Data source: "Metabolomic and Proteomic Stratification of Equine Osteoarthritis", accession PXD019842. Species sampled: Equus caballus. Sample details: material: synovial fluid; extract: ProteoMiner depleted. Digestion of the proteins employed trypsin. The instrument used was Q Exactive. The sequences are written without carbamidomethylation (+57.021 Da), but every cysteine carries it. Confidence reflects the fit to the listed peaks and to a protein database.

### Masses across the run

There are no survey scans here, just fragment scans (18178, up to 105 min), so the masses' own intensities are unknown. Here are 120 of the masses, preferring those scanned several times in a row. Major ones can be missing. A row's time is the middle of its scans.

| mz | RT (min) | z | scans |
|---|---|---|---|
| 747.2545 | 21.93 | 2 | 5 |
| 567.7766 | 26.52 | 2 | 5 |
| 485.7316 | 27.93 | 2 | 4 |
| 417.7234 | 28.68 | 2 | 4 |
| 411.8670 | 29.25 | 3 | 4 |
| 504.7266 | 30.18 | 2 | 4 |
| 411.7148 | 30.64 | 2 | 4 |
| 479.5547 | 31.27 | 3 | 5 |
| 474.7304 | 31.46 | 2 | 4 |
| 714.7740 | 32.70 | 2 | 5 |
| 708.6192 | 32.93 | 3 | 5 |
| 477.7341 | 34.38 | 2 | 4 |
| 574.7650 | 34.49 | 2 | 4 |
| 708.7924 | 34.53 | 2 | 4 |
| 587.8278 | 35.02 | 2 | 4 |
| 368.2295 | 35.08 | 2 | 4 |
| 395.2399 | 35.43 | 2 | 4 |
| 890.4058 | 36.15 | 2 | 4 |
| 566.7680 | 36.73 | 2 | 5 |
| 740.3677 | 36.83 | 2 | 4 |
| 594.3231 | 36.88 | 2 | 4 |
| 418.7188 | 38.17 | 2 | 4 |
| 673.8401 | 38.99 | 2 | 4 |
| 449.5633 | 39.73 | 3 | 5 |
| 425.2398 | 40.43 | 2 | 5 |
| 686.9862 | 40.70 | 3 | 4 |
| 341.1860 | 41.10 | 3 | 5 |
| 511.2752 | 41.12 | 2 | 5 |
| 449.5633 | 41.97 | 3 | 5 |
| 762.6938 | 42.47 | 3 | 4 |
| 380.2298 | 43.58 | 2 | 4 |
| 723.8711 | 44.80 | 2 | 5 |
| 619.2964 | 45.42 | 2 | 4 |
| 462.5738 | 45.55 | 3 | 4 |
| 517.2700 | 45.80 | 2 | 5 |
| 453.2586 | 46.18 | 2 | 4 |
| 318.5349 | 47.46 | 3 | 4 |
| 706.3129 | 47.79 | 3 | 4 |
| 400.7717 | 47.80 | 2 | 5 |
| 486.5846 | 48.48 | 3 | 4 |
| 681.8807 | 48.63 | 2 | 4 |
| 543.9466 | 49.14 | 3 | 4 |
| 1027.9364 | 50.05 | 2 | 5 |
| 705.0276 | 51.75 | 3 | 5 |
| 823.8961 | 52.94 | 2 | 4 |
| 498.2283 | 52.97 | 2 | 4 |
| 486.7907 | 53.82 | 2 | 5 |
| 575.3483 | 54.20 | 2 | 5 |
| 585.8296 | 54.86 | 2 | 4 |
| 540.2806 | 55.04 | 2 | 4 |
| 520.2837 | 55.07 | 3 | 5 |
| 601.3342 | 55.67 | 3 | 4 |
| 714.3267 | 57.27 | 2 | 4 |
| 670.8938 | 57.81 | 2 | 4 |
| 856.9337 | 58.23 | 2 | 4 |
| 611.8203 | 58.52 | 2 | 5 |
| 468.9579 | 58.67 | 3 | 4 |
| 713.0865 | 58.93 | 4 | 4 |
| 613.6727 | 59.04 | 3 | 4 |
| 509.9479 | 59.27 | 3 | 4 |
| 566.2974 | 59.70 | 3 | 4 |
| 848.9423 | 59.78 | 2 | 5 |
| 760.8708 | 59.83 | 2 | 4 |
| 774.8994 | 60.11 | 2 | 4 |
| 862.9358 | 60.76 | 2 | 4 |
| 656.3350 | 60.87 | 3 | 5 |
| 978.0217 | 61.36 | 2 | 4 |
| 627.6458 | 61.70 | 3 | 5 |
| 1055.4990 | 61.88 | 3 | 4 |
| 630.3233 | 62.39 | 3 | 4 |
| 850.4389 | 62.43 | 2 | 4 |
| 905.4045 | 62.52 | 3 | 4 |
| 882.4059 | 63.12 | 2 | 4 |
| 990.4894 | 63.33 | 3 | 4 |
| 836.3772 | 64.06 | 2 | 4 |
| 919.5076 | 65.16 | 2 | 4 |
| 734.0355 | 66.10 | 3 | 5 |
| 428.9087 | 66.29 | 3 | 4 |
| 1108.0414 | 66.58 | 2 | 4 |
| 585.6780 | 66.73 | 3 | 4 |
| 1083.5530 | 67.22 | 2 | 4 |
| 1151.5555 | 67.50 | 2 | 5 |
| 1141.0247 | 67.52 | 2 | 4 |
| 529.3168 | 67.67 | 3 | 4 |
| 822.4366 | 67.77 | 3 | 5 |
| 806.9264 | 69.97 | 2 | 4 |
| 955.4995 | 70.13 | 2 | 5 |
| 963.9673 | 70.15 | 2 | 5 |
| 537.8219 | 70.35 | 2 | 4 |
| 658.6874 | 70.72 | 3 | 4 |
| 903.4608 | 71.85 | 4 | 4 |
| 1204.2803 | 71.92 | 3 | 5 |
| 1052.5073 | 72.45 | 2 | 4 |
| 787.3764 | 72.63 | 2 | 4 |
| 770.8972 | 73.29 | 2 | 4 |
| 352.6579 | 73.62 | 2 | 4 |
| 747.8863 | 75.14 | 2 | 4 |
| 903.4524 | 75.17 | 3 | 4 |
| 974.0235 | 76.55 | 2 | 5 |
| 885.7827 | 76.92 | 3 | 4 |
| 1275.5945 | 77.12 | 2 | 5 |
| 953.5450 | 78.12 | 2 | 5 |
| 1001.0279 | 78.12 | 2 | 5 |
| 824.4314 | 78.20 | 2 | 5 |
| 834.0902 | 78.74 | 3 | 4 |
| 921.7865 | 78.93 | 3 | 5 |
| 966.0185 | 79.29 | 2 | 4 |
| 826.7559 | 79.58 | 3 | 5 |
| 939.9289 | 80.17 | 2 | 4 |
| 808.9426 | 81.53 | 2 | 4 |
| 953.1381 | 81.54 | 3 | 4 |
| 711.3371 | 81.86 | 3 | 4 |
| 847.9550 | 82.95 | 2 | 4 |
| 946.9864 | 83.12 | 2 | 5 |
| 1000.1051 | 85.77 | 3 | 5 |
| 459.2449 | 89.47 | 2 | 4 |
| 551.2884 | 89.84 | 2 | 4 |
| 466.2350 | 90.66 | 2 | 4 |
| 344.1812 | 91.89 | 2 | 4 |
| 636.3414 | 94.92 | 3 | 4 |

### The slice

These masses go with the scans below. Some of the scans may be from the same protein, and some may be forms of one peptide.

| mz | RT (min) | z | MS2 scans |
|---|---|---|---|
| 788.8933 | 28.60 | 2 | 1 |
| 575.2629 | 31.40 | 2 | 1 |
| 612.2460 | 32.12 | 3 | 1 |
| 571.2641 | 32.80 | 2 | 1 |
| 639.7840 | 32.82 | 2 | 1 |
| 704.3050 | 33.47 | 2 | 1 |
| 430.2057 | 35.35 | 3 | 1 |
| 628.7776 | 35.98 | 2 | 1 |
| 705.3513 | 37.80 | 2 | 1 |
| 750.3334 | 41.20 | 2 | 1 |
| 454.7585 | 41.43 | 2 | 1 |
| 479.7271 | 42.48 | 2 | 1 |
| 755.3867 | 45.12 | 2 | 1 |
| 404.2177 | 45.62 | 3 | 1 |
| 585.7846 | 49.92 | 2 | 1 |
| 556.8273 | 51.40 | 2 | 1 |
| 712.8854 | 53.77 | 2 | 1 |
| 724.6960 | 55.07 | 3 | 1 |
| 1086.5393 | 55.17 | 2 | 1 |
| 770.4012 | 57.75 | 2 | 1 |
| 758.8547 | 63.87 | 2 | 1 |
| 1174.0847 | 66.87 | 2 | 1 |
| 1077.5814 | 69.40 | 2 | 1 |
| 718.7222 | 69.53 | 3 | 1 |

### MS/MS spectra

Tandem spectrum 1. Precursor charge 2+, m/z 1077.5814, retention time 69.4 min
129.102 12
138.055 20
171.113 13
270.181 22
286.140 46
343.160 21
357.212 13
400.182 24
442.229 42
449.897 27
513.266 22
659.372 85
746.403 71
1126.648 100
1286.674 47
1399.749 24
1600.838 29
Best candidate: LGDVGIAELCPGLLSPSSQLK [high]
Fragment matches:
m/z 659.37: y(6)
m/z 746.40: y(7)
m/z 1126.65: y(11)
m/z 1286.67: y(12)
m/z 1399.75: y(13)
m/z 171.11: b(2)
m/z 286.14: b(3)
m/z 442.23: b(5)
m/z 129.10: y(1)-H2O
m/z 270.18: internal VGI
m/z 400.18: internal PSSQ
m/z 513.27: internal PSSQL

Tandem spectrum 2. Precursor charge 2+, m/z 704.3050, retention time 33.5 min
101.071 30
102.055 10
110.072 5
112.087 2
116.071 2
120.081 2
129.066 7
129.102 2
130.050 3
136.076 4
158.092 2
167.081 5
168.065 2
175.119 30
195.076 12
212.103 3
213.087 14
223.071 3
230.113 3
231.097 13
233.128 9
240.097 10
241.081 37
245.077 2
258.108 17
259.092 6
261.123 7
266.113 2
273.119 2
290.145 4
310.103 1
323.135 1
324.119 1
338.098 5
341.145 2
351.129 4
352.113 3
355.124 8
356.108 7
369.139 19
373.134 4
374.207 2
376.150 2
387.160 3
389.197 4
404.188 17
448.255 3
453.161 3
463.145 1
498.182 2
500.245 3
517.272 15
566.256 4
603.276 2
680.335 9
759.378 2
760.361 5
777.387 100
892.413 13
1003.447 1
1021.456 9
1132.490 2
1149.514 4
Best candidate: EEQEDPYLNDR [very high]
Fragment matches:
m/z 175.12: y(1)
m/z 290.15: y(2)
m/z 404.19: y(3)
m/z 517.27: y(4)
m/z 680.34: y(5)
m/z 777.39: y(6)
m/z 389.20: y(6)²⁺
m/z 892.41: y(7)
m/z 1021.46: y(8)
m/z 1149.51: y(9)
m/z 259.09: b(2)
m/z 158.09: y(1)-NH3
m/z 273.12: y(2)-NH3
m/z 387.16: y(3)-NH3
m/z 500.25: y(4)-NH3
m/z 759.38: y(6)-H2O
m/z 760.36: y(6)-NH3
m/z 1003.45: y(8)-H2O
m/z 1132.49: y(9)-NH3
m/z 566.26: y(9)-H2O²⁺
m/z 241.08: b(2)-H2O
m/z 369.14: b(3)-H2O
m/z 498.18: b(4)-H2O
m/z 102.06: a(1)
m/z 231.10: a(2)
m/z 213.09: internal DP
m/z 230.11: internal EQ-CO
m/z 233.13: internal PY-CO
m/z 240.10: internal EQ-H2O
m/z 245.08: internal ED
m/z 258.11: internal EQ
m/z 261.12: internal PY
m/z 355.12: internal QED-H2O
m/z 373.13: internal QED
m/z 374.21: internal PYL
m/z 376.15: internal DPY
m/z 603.28: internal PYLND
m/z 101.07: Q immonium
m/z 112.09: R-NH3 immonium
m/z 136.08: Y immonium

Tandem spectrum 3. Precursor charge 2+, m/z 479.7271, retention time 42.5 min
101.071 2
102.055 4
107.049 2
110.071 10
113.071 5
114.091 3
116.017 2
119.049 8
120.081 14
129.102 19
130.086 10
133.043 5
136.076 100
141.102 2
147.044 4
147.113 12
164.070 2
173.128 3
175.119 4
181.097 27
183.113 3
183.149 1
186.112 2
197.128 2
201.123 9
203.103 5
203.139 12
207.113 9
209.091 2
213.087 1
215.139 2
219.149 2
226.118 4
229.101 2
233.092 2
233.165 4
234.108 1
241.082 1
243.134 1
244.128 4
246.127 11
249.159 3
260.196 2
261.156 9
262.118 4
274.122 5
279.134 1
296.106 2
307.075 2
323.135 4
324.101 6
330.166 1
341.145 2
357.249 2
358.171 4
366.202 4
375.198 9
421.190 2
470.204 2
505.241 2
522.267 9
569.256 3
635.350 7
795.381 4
Best candidate: YCLFNNK [very high]
Fragment matches:
m/z 147.11: y(1)
m/z 261.16: y(2)
m/z 375.20: y(3)
m/z 522.27: y(4)
m/z 635.35: y(5)
m/z 795.38: y(6)
m/z 324.10: b(2)
m/z 129.10: y(1)-H2O
m/z 130.09: y(1)-NH3
m/z 244.13: y(2)-NH3
m/z 358.17: y(3)-NH3
m/z 505.24: y(4)-NH3
m/z 296.11: a(2)
m/z 246.13: internal CL-CO
m/z 262.12: internal FN
m/z 274.12: internal CL
m/z 421.19: internal CLF
m/z 120.08: F immonium
m/z 133.04: C(cam) immonium
m/z 136.08: Y immonium

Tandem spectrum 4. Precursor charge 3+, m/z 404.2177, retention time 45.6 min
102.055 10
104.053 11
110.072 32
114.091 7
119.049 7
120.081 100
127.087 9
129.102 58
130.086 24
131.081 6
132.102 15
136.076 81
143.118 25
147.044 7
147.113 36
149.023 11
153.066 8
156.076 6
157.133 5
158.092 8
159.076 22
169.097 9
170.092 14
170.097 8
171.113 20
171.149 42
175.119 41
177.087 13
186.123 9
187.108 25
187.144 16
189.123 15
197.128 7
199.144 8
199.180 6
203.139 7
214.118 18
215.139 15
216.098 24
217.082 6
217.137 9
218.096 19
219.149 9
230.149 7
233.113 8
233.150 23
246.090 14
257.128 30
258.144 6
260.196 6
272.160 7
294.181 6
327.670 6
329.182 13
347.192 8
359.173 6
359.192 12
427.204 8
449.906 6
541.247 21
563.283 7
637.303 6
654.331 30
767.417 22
Best candidate: VVNMLLNHDR [very high]
Fragment matches:
m/z 175.12: y(1)
m/z 427.20: y(3)
m/z 541.25: y(4)
m/z 654.33: y(5)
m/z 327.67: y(5)²⁺
m/z 767.42: y(6)
m/z 199.14: b(2)
m/z 158.09: y(1)-NH3
m/z 637.30: y(5)-NH3
m/z 171.15: a(2)
m/z 359.17: internal NML
m/z 104.05: M immonium
m/z 110.07: H immonium

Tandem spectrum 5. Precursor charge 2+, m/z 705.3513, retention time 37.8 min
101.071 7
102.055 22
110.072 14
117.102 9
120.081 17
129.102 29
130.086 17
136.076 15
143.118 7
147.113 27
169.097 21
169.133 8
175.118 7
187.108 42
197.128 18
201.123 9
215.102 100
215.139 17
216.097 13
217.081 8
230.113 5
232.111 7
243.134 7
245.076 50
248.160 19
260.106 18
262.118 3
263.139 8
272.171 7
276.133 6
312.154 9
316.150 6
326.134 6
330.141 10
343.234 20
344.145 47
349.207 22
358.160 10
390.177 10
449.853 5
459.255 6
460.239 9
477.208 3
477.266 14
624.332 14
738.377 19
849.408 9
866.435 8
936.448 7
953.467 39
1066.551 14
Best candidate: VDELSQNFQTTK [very high]
Fragment matches:
m/z 147.11: y(1)
m/z 248.16: y(2)
m/z 349.21: y(3)
m/z 477.27: y(4)
m/z 624.33: y(5)
m/z 738.38: y(6)
m/z 866.44: y(7)
m/z 953.47: y(8)
m/z 1066.55: y(9)
m/z 215.10: b(2)
m/z 344.15: b(3)
m/z 129.10: y(1)-H2O
m/z 130.09: y(1)-NH3
m/z 459.26: y(4)-H2O
m/z 460.24: y(4)-NH3
m/z 849.41: y(7)-NH3
m/z 936.45: y(8)-NH3
m/z 326.13: b(3)-H2O
m/z 187.11: a(2)
m/z 316.15: a(3)
m/z 201.12: internal LS
m/z 215.14: internal EL-CO
m/z 216.10: internal SQ
m/z 217.08: internal DE-CO
m/z 230.11: internal QT
m/z 243.13: internal EL
m/z 245.08: internal DE
m/z 262.12: internal NF
m/z 276.13: internal FQ
m/z 330.14: internal SQN
m/z 358.16: internal DEL
m/z 390.18: internal QNF
m/z 477.21: internal SQNF
m/z 101.07: Q immonium
m/z 102.06: E immonium
m/z 120.08: F immonium

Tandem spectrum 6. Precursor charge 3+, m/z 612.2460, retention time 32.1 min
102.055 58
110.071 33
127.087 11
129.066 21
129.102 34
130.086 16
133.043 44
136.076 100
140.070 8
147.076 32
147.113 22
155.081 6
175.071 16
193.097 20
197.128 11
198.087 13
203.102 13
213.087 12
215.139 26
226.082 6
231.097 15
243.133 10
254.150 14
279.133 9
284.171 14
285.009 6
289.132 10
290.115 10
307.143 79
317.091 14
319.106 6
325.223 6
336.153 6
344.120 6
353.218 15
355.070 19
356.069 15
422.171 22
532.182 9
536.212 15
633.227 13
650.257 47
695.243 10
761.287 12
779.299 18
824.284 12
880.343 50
Best candidate: SSCGTGYELTENNDCK [very high]
Fragment matches:
m/z 147.11: y(1)
m/z 307.14: y(2)
m/z 422.17: y(3)
m/z 536.21: y(4)
m/z 650.26: y(5)
m/z 779.30: y(6)
m/z 880.34: y(7)
m/z 175.07: b(2)
m/z 129.10: y(1)-H2O
m/z 130.09: y(1)-NH3
m/z 289.13: y(2)-H2O
m/z 290.12: y(2)-NH3
m/z 633.23: y(5)-NH3
m/z 761.29: y(6)-H2O
m/z 317.09: b(3)-H2O
m/z 532.18: b(6)-H2O
m/z 695.24: b(7)-H2O
m/z 824.28: b(8)-H2O
m/z 147.08: a(2)
m/z 197.13: internal LT-H2O
m/z 203.10: internal TE-CO
m/z 213.09: internal TE-H2O
m/z 215.14: internal LT
m/z 231.10: internal TE
m/z 243.13: internal EL
m/z 319.11: internal CGT
m/z 344.12: internal NND
m/z 102.06: E immonium
m/z 133.04: C(cam) immonium
m/z 136.08: Y immonium

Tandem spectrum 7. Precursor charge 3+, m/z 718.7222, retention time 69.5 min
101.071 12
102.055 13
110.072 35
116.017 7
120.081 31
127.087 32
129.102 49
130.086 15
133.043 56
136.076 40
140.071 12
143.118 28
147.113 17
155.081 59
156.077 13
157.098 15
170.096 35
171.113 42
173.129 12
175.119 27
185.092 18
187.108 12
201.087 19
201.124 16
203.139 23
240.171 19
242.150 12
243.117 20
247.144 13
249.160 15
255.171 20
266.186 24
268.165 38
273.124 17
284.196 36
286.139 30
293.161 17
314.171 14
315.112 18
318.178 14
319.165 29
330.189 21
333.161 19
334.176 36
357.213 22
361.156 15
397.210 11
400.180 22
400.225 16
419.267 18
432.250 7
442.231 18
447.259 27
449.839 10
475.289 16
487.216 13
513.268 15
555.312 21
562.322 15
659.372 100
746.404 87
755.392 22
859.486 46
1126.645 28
The same neutral mass as scan 1, in a different charge state and at about the same time. Recurring here: scan 1's b(2), b(3), b(5), y(6), y(7) and y(11).
Best candidate: LGDVGIAELCPGLLSPSSQLK [very high]
Fragment matches:
m/z 147.11: y(1)
m/z 475.29: y(4)
m/z 562.32: y(5)
m/z 659.37: y(6)
m/z 330.19: y(6)²⁺
m/z 746.40: y(7)
m/z 859.49: y(8)
m/z 1126.65: y(11)
m/z 171.11: b(2)
m/z 286.14: b(3)
m/z 442.23: b(5)
m/z 555.31: b(6)
m/z 755.39: b(8)
m/z 129.10: y(1)-H2O
m/z 130.09: y(1)-NH3
m/z 143.12: a(2)
m/z 242.15: internal GIA
m/z 268.17: internal PGL
m/z 284.20: internal GLL
m/z 314.17: internal IAE
m/z 315.11: internal CPG
m/z 400.18: internal PSSQ
m/z 513.27: internal PSSQL
m/z 101.07: Q immonium
m/z 102.06: E immonium
m/z 133.04: C(cam) immonium

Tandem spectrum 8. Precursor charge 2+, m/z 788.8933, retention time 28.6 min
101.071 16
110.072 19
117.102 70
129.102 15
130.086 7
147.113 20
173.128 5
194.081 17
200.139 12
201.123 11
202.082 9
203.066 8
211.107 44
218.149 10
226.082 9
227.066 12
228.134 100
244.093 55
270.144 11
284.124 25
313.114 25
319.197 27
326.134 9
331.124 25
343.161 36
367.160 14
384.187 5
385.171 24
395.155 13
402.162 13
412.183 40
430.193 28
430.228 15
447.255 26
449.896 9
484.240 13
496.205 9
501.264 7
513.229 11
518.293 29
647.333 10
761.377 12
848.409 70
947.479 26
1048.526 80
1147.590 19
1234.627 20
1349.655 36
Best candidate: VQDSVTVSNEAQTAK [very high]
Fragment matches:
m/z 147.11: y(1)
m/z 218.15: y(2)
m/z 319.20: y(3)
m/z 447.26: y(4)
m/z 518.29: y(5)
m/z 647.33: y(6)
m/z 761.38: y(7)
m/z 848.41: y(8)
m/z 947.48: y(9)
m/z 1048.53: y(10)
m/z 1147.59: y(11)
m/z 1234.63: y(12)
m/z 1349.66: y(13)
m/z 228.13: b(2)
m/z 343.16: b(3)
m/z 430.19: b(4)
m/z 129.10: y(1)-H2O
m/z 130.09: y(1)-NH3
m/z 201.12: y(2)-NH3
m/z 430.23: y(4)-NH3
m/z 501.26: y(5)-NH3
m/z 211.11: b(2)-NH3
m/z 326.13: b(3)-NH3
m/z 412.18: b(4)-H2O
m/z 200.14: a(2)
m/z 202.08: internal SN
m/z 203.07: internal DS
m/z 244.09: internal QD
m/z 313.11: internal QDS-H2O
m/z 331.12: internal QDS
m/z 402.16: internal SNEA
m/z 101.07: Q immonium

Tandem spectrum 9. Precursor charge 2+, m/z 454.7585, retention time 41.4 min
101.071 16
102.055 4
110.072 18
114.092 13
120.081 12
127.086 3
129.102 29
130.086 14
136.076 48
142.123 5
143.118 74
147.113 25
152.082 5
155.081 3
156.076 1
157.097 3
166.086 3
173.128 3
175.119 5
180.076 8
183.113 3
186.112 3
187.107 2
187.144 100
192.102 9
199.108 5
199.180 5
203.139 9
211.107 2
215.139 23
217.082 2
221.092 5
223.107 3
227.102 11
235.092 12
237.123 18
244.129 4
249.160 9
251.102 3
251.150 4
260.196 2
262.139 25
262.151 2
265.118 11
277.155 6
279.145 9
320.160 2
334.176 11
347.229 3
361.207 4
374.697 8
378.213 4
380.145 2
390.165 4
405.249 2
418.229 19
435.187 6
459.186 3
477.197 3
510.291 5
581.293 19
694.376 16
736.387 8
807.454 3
Best candidate: TLIYGVN(deam)K [very high]
Fragment matches:
m/z 147.11: y(1)
m/z 262.14: y(2)
m/z 361.21: y(3)
m/z 418.23: y(4)
m/z 581.29: y(5)
m/z 694.38: y(6)
m/z 807.45: y(7)
m/z 215.14: b(2)
m/z 129.10: y(1)-H2O
m/z 130.09: y(1)-NH3
m/z 244.13: y(2)-H2O
m/z 187.14: a(2)
m/z 157.10: internal GV
m/z 221.09: internal YG
m/z 249.16: internal IY-CO
m/z 277.16: internal IY
m/z 320.16: internal YGV
m/z 334.18: internal IYG
m/z 435.19: internal YGVN(deam)
m/z 136.08: Y immonium

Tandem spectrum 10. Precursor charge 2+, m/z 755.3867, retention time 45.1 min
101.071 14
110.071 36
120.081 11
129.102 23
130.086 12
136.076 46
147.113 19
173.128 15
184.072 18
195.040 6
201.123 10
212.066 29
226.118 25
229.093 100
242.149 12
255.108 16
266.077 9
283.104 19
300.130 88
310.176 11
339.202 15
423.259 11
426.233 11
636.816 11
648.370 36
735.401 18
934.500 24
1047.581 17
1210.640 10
Best candidate: NNAYLAQSPQLYK [very high]
Fragment matches:
m/z 147.11: y(1)
m/z 310.18: y(2)
m/z 423.26: y(3)
m/z 648.37: y(5)
m/z 735.40: y(6)
m/z 934.50: y(8)
m/z 1047.58: y(9)
m/z 1210.64: y(10)
m/z 229.09: b(2)
m/z 300.13: b(3)
m/z 129.10: y(1)-H2O
m/z 130.09: y(1)-NH3
m/z 212.07: b(2)-NH3
m/z 283.10: b(3)-NH3
m/z 226.12: internal PQ
m/z 242.15: internal QL
m/z 339.20: internal PQL
m/z 426.23: internal SPQL
m/z 101.07: Q immonium
m/z 136.08: Y immonium

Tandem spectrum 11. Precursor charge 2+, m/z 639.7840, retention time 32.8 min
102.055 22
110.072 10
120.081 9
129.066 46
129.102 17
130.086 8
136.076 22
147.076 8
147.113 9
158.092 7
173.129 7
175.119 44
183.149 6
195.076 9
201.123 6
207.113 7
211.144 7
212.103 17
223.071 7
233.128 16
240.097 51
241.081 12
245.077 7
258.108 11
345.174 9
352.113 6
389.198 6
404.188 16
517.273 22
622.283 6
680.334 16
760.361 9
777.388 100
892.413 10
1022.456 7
Relative to scan 2, the neutral mass is about 129.04 Da lighter. Shared peaks include that scan's y(1), y(3), y(4), y(5), y(6), y(6)²⁺ and y(7).
Best candidate: EQEDPYLNDR [very high]
Fragment matches:
m/z 175.12: y(1)
m/z 404.19: y(3)
m/z 517.27: y(4)
m/z 680.33: y(5)
m/z 777.39: y(6)
m/z 389.20: y(6)²⁺
m/z 892.41: y(7)
m/z 258.11: b(2)
m/z 158.09: y(1)-NH3
m/z 760.36: y(6)-NH3
m/z 240.10: b(2)-H2O
m/z 241.08: b(2)-NH3
m/z 102.06: a(1)
m/z 245.08: internal ED
m/z 136.08: Y immonium

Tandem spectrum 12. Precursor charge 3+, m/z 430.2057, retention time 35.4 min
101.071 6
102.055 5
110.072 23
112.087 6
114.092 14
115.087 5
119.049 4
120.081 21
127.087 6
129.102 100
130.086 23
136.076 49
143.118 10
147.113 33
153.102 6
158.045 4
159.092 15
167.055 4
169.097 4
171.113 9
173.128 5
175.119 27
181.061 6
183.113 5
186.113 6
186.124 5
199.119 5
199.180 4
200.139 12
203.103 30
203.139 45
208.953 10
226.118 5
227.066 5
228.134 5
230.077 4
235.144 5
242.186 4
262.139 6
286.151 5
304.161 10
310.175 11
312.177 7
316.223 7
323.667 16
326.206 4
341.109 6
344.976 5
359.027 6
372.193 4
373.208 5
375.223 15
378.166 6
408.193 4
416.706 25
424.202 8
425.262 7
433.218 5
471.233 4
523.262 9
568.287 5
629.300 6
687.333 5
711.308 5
Best candidate: QDNVWGREER [very high]
Fragment matches:
m/z 175.12: y(1)
m/z 304.16: y(2)
m/z 323.67: y(5)²⁺
m/z 416.71: y(6)²⁺
m/z 523.26: y(8)²⁺
m/z 286.15: y(2)-H2O
m/z 629.30: y(5)-NH3
m/z 408.19: y(6)-NH3²⁺
m/z 227.07: b(2)-NH3
m/z 341.11: b(3)-NH3
m/z 101.07: a(1)
m/z 424.20: precursor-H2O³⁺
m/z 102.06: E immonium
m/z 112.09: R-NH3 immonium
m/z 159.09: W immonium

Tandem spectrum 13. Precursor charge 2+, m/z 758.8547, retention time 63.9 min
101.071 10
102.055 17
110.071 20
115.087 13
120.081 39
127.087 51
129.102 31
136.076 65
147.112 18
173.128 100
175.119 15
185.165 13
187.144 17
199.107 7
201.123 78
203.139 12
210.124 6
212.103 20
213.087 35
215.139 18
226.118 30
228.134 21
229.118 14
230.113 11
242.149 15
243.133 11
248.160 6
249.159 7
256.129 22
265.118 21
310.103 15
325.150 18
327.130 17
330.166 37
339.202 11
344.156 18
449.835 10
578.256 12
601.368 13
Best candidate: unknown

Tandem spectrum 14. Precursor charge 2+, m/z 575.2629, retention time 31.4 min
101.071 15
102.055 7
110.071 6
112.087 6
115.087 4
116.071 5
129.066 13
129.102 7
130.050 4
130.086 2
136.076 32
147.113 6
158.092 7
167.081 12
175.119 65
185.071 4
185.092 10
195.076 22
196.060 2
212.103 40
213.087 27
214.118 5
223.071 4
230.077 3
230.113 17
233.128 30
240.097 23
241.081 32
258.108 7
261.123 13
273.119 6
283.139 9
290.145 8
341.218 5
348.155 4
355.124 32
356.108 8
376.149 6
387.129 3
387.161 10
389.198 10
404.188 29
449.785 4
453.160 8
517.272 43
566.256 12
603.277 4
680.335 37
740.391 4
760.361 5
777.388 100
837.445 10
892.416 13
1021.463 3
Compared with scan 11, this peptide measures about 129.04 Da lighter. Shared peaks include scan 11's y(1), y(3), y(4), y(5), y(6), y(6)²⁺ and y(7).
Best candidate: QEDPYLNDR [very high]
Fragment matches:
m/z 175.12: y(1)
m/z 290.15: y(2)
m/z 404.19: y(3)
m/z 517.27: y(4)
m/z 680.34: y(5)
m/z 777.39: y(6)
m/z 389.20: y(6)²⁺
m/z 892.42: y(7)
m/z 1021.46: y(8)
m/z 258.11: b(2)
m/z 158.09: y(1)-NH3
m/z 273.12: y(2)-NH3
m/z 387.16: y(3)-NH3
m/z 760.36: y(6)-NH3
m/z 240.10: b(2)-H2O
m/z 241.08: b(2)-NH3
m/z 355.12: b(3)-H2O
m/z 356.11: b(3)-NH3
m/z 453.16: b(4)-NH3
m/z 101.07: a(1)
m/z 230.11: a(2)
m/z 566.26: precursor-H2O²⁺
m/z 185.09: internal DP-CO
m/z 213.09: internal DP
m/z 230.08: internal ND
m/z 233.13: internal PY-CO
m/z 261.12: internal PY
m/z 376.15: internal DPY
m/z 603.28: internal PYLND
m/z 102.06: E immonium
m/z 112.09: R-NH3 immonium
m/z 136.08: Y immonium

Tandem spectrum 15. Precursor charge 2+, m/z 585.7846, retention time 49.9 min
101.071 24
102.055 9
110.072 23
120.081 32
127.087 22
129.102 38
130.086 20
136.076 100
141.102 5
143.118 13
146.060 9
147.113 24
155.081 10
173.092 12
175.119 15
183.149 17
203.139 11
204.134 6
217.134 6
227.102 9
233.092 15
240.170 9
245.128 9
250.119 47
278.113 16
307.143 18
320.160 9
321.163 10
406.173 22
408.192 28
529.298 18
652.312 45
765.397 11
Best candidate: NYQLPFTCK [very high]
Fragment matches:
m/z 147.11: y(1)
m/z 307.14: y(2)
m/z 408.19: y(3)
m/z 652.31: y(5)
m/z 765.40: y(6)
m/z 278.11: b(2)
m/z 406.17: b(3)
m/z 129.10: y(1)-H2O
m/z 130.09: y(1)-NH3
m/z 250.12: a(2)
m/z 217.13: internal PF-CO
m/z 245.13: internal PF
m/z 101.07: Q immonium
m/z 120.08: F immonium
m/z 136.08: Y immonium

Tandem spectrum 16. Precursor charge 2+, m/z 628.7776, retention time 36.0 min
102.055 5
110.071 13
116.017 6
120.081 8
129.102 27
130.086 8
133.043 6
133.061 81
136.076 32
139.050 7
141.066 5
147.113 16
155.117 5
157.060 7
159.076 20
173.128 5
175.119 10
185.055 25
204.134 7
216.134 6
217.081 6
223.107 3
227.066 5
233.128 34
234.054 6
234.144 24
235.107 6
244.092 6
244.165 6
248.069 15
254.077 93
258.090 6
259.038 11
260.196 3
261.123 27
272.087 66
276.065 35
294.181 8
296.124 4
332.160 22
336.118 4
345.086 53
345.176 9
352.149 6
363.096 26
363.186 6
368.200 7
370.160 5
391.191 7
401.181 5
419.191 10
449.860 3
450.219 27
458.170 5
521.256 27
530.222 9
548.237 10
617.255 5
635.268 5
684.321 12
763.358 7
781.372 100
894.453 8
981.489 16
Best candidate: DCSLPYASESK [very high]
Fragment matches:
m/z 147.11: y(1)
m/z 234.14: y(2)
m/z 363.19: y(3)
m/z 450.22: y(4)
m/z 521.26: y(5)
m/z 684.32: y(6)
m/z 781.37: y(7)
m/z 391.19: y(7)²⁺
m/z 894.45: y(8)
m/z 981.49: y(9)
m/z 276.07: b(2)
m/z 363.10: b(3)
m/z 129.10: y(1)-H2O
m/z 130.09: y(1)-NH3
m/z 216.13: y(2)-H2O
m/z 345.18: y(3)-H2O
m/z 763.36: y(7)-H2O
m/z 345.09: b(3)-H2O
m/z 458.17: b(4)-H2O
m/z 248.07: a(2)
m/z 141.07: internal AS-H2O
m/z 159.08: internal AS
m/z 217.08: internal SE
m/z 233.13: internal PY-CO
m/z 235.11: internal YA
m/z 261.12: internal PY
m/z 332.16: internal PYA
m/z 419.19: internal PYAS
m/z 548.24: internal PYASE
m/z 635.27: internal PYASES
m/z 102.06: E immonium
m/z 133.04: C(cam) immonium
m/z 136.08: Y immonium

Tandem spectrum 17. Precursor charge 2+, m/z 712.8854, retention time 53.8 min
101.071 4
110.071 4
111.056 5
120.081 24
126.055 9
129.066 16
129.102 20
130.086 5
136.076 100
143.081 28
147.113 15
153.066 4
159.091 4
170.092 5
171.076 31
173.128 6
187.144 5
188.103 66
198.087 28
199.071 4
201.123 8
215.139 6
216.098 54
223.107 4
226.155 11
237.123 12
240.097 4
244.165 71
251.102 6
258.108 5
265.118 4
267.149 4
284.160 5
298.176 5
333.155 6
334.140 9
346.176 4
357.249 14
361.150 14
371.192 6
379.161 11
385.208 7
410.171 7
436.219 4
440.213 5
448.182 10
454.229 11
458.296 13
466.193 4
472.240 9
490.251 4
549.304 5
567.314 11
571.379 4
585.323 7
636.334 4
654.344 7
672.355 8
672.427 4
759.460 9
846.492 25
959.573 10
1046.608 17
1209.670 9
Best candidate: NTYSLSSTLTLPK [very high]
Fragment matches:
m/z 147.11: y(1)
m/z 244.17: y(2)
m/z 357.25: y(3)
m/z 458.30: y(4)
m/z 571.38: y(5)
m/z 672.43: y(6)
m/z 759.46: y(7)
m/z 846.49: y(8)
m/z 959.57: y(9)
m/z 1046.61: y(10)
m/z 1209.67: y(11)
m/z 216.10: b(2)
m/z 379.16: b(3)
m/z 466.19: b(4)
m/z 129.10: y(1)-H2O
m/z 130.09: y(1)-NH3
m/z 226.16: y(2)-H2O
m/z 198.09: b(2)-H2O
m/z 199.07: b(2)-NH3
m/z 361.15: b(3)-H2O
m/z 448.18: b(4)-H2O
m/z 188.10: a(2)
m/z 173.13: internal SL-CO
m/z 187.14: internal TL-CO
m/z 201.12: internal SL
m/z 215.14: internal TL
m/z 223.11: internal YS-CO
m/z 237.12: internal TY-CO
m/z 251.10: internal YS
m/z 265.12: internal TY
m/z 136.08: Y immonium

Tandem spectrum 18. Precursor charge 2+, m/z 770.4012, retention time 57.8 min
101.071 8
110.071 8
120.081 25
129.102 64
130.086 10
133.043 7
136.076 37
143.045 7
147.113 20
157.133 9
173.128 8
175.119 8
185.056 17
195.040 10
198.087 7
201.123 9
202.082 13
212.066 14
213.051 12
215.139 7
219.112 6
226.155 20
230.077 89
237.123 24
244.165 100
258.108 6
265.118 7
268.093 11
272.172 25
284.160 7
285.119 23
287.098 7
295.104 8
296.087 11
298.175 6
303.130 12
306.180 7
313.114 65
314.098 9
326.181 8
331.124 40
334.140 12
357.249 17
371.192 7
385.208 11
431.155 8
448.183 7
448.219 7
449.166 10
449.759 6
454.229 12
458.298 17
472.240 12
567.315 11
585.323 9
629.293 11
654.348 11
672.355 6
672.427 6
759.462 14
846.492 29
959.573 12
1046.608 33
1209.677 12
Against scan 17, the neutral mass is about 115.03 Da heavier. The peaks in common include scan 17's y(3), y(4), y(6), y(7), y(8), y(9), y(10) and y(11). Moved by the same mass: that scan's b(2) to 331.12 (b(3) here).
Best candidate: DNTYSLSSTLTLPK [very high]
Fragment matches:
m/z 147.11: y(1)
m/z 244.17: y(2)
m/z 357.25: y(3)
m/z 458.30: y(4)
m/z 672.43: y(6)
m/z 759.46: y(7)
m/z 846.49: y(8)
m/z 959.57: y(9)
m/z 1046.61: y(10)
m/z 1209.68: y(11)
m/z 230.08: b(2)
m/z 331.12: b(3)
m/z 129.10: y(1)-H2O
m/z 130.09: y(1)-NH3
m/z 226.16: y(2)-H2O
m/z 212.07: b(2)-H2O
m/z 213.05: b(2)-NH3
m/z 313.11: b(3)-H2O
m/z 314.10: b(3)-NH3
m/z 202.08: a(2)
m/z 303.13: a(3)
m/z 173.13: internal SL-CO
m/z 201.12: internal SL
m/z 215.14: internal TL
m/z 237.12: internal TY-CO
m/z 265.12: internal TY
m/z 136.08: Y immonium

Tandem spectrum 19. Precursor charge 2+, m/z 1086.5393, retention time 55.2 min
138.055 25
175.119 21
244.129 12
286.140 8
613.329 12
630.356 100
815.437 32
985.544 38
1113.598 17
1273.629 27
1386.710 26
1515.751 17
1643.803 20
Best candidate: LGDSGVQELCQGLGQPGSTLR [very high]
Fragment matches:
m/z 175.12: y(1)
m/z 630.36: y(6)
m/z 815.44: y(8)
m/z 985.54: y(10)
m/z 1113.60: y(11)
m/z 1273.63: y(12)
m/z 1386.71: y(13)
m/z 1515.75: y(14)
m/z 1643.80: y(15)
m/z 286.14: b(3)
m/z 613.33: y(6)-NH3
m/z 244.13: internal SGV

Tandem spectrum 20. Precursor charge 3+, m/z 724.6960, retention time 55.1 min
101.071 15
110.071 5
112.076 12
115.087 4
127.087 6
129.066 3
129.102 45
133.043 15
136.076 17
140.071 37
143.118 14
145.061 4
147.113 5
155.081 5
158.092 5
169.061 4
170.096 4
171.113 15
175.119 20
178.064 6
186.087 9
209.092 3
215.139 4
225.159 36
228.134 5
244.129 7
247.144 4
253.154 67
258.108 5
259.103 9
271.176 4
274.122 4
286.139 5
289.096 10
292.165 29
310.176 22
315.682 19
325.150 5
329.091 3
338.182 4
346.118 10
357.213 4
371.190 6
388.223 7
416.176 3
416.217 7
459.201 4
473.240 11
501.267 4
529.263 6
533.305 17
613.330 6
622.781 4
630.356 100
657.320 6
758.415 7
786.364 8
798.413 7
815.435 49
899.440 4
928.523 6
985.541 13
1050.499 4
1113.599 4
The same neutral mass as scan 19, in a different charge state and at about the same time. The peaks in common include scan 19's b(3), y(1), y(6), y(8), y(10) and y(11).
Best candidate: LGDSGVQELCQGLGQPGSTLR [very high]
Fragment matches:
m/z 175.12: y(1)
m/z 533.31: y(5)
m/z 630.36: y(6)
m/z 315.68: y(6)²⁺
m/z 758.42: y(7)
m/z 815.44: y(8)
m/z 928.52: y(9)
m/z 985.54: y(10)
m/z 1113.60: y(11)
m/z 171.11: b(2)
m/z 286.14: b(3)
m/z 529.26: b(6)
m/z 657.32: b(7)
m/z 786.36: b(8)
m/z 899.44: b(9)
m/z 158.09: y(1)-NH3
m/z 271.18: y(2)-NH3
m/z 613.33: y(6)-NH3
m/z 798.41: y(8)-NH3
m/z 143.12: a(2)
m/z 501.27: a(6)
m/z 228.13: internal GLG
m/z 244.13: internal SGV
m/z 346.12: internal CQG
m/z 371.19: internal QEL
m/z 459.20: internal LCQG
m/z 101.07: Q immonium
m/z 133.04: C(cam) immonium

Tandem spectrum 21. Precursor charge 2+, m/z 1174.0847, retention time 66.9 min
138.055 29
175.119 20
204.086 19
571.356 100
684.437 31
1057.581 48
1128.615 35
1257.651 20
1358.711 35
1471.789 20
Best candidate: LSLQNCCLTEAGCGVLPSVLR [high]
Fragment matches:
m/z 175.12: y(1)
m/z 571.36: y(5)
m/z 684.44: y(6)
m/z 1057.58: y(10)
m/z 1128.62: y(11)
m/z 1257.65: y(12)
m/z 1358.71: y(13)
m/z 1471.79: y(14)

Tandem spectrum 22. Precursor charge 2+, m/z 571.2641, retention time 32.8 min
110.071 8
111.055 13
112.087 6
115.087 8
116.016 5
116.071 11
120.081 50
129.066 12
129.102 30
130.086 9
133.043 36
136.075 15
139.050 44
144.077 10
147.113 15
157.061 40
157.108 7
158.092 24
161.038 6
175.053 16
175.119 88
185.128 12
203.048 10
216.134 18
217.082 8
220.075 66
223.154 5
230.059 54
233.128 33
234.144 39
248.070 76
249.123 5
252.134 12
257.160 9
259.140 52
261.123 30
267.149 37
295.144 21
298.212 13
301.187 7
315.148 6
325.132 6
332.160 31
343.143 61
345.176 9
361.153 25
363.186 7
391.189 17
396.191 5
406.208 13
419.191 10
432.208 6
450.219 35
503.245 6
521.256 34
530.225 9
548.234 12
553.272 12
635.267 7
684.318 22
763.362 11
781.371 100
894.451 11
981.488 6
Relative to scan 16, the neutral mass is about 115.03 Da lighter. Shared peaks include scan 16's y(3), y(4), y(5), y(6), y(7), y(7)²⁺, y(8) and y(9). Shifted by that mass: that scan's b(3) to 248.07 (b(2) here).
Best candidate: CSLPYASESK [very high]
Fragment matches:
m/z 147.11: y(1)
m/z 234.14: y(2)
m/z 363.19: y(3)
m/z 450.22: y(4)
m/z 521.26: y(5)
m/z 684.32: y(6)
m/z 781.37: y(7)
m/z 391.19: y(7)²⁺
m/z 894.45: y(8)
m/z 981.49: y(9)
m/z 248.07: b(2)
m/z 361.15: b(3)
m/z 129.10: y(1)-H2O
m/z 130.09: y(1)-NH3
m/z 216.13: y(2)-H2O
m/z 345.18: y(3)-H2O
m/z 432.21: y(4)-H2O
m/z 503.25: y(5)-H2O
m/z 763.36: y(7)-H2O
m/z 230.06: b(2)-H2O
m/z 343.14: b(3)-H2O
m/z 133.04: a(1)
m/z 220.08: a(2)
m/z 217.08: internal SE
m/z 233.13: internal PY-CO
m/z 261.12: internal PY
m/z 332.16: internal PYA
m/z 419.19: internal PYAS
m/z 548.23: internal PYASE
m/z 635.27: internal PYASES
m/z 136.08: Y immonium

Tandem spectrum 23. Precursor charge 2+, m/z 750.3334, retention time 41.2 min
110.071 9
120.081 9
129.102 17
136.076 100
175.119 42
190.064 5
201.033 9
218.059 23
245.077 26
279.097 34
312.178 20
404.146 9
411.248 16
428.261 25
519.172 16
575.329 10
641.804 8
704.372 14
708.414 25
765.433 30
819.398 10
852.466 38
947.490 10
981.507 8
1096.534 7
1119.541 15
Best candidate: GCYGDKDEFPGVR [very high]
Fragment matches:
m/z 175.12: y(1)
m/z 428.26: y(4)
m/z 575.33: y(5)
m/z 704.37: y(6)
m/z 819.40: y(7)
m/z 947.49: y(8)
m/z 1119.54: y(10)
m/z 641.80: y(11)²⁺
m/z 218.06: b(2)
m/z 190.06: a(2)
m/z 245.08: internal DE
m/z 120.08: F immonium
m/z 136.08: Y immonium

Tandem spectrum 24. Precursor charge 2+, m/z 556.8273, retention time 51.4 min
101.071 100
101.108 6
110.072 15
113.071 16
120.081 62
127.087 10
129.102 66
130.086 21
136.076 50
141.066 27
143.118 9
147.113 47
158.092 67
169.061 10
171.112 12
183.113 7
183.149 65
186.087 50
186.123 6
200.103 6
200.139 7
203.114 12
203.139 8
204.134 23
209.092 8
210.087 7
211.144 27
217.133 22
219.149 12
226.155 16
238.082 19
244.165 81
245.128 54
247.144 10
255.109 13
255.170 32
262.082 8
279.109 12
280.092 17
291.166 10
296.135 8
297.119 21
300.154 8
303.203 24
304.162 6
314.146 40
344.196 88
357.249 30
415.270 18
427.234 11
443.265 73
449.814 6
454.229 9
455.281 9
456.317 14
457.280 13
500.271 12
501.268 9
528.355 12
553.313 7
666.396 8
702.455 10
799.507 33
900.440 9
Best candidate: NAQPFVVLPK [very high]
Fragment matches:
m/z 147.11: y(1)
m/z 244.17: y(2)
m/z 357.25: y(3)
m/z 456.32: y(4)
m/z 702.46: y(6)
m/z 799.51: y(7)
m/z 186.09: b(2)
m/z 314.15: b(3)
m/z 129.10: y(1)-H2O
m/z 130.09: y(1)-NH3
m/z 226.16: y(2)-H2O
m/z 169.06: b(2)-NH3
m/z 296.14: b(3)-H2O
m/z 297.12: b(3)-NH3
m/z 158.09: a(2)
m/z 344.20: internal PFV
m/z 443.27: internal PFVV
m/z 101.07: Q immonium
m/z 101.11: K immonium
m/z 120.08: F immonium

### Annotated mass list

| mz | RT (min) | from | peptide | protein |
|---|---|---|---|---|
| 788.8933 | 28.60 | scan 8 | VQDSVTVSNEAQTAK | CAPZA1 |
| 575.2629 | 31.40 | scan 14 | QEDPYLNDR | FBLN1 |
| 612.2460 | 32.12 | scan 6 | SSCGTGYELTENNDCK | FBLN1 |
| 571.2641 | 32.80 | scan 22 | CSLPYASESK | FBLN1 |
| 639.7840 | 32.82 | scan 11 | EQEDPYLNDR | FBLN1 |
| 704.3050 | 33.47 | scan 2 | EEQEDPYLNDR | FBLN1 |
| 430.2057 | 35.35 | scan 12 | QDNVWGREER | LGALS3 |
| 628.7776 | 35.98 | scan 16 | DCSLPYASESK | FBLN1 |
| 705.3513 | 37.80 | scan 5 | VDELSQNFQTTK | NIBAN1 |
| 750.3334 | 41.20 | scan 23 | GCYGDKDEFPGVR | ACAN |
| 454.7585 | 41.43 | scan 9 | TLIYGVN(deam)K | a variant or close relative of IGL |
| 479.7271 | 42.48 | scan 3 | YCLFNNK | AIG1-type G domain-containing protein (A0A3Q2L588) |
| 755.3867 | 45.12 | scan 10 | NNAYLAQSPQLYK | DARS1 |
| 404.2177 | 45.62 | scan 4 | VVNMLLNHDR | PYGB |
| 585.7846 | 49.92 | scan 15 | NYQLPFTCK | ACAN |
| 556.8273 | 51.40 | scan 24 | NAQPFVVLPK | NIBAN1 |
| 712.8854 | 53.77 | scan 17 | NTYSLSSTLTLPK | Ig-like domain-containing protein (A0A3Q2LJM7) |
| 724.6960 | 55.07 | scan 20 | LGDSGVQELCQGLGQPGSTLR | RNH1 |
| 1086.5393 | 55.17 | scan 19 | LGDSGVQELCQGLGQPGSTLR | RNH1 |
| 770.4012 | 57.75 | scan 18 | DNTYSLSSTLTLPK | Ig-like domain-containing protein (A0A3Q2LJM7) |
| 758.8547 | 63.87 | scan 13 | not assigned | - |
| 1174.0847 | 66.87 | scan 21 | LSLQNCCLTEAGCGVLPSVLR | RNH1 |
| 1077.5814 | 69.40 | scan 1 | LGDVGIAELCPGLLSPSSQLK | RNH1 |
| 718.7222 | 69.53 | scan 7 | LGDVGIAELCPGLLSPSSQLK | RNH1 |

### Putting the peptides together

- Scans 1, 7, 19, 20 and 21: 3 peptides of Ribonuclease inhibitor (RNH1, A0A3Q2GW51). These scans cover residues 312-332, 461-481 and 575-595 of its 683 residues.
- Scans 2, 6, 11, 14, 16 and 22: 6 peptides of Fibulin-1 (FBLN1, A0A3Q2GXX5). These scans cover residues 48-58, 171-181 and 248-263 of its 705 residues.
- Scans 5 and 24: 2 peptides of Niban apoptosis regulator 1 (NIBAN1, A0A9L0THA7). These scans cover residues 151-160 and 373-384 of its 937 residues.
- Scans 15 and 23: 2 peptides of Aggrecan core protein (ACAN, F7C3C6). These scans cover residues 219-231 and 2568-2576 of its 2665 residues.
- Scans 17 and 18: 2 peptides of Ig-like domain-containing protein (A0A3Q2LJM7). These scans cover residues 100-113 of its 144 residues.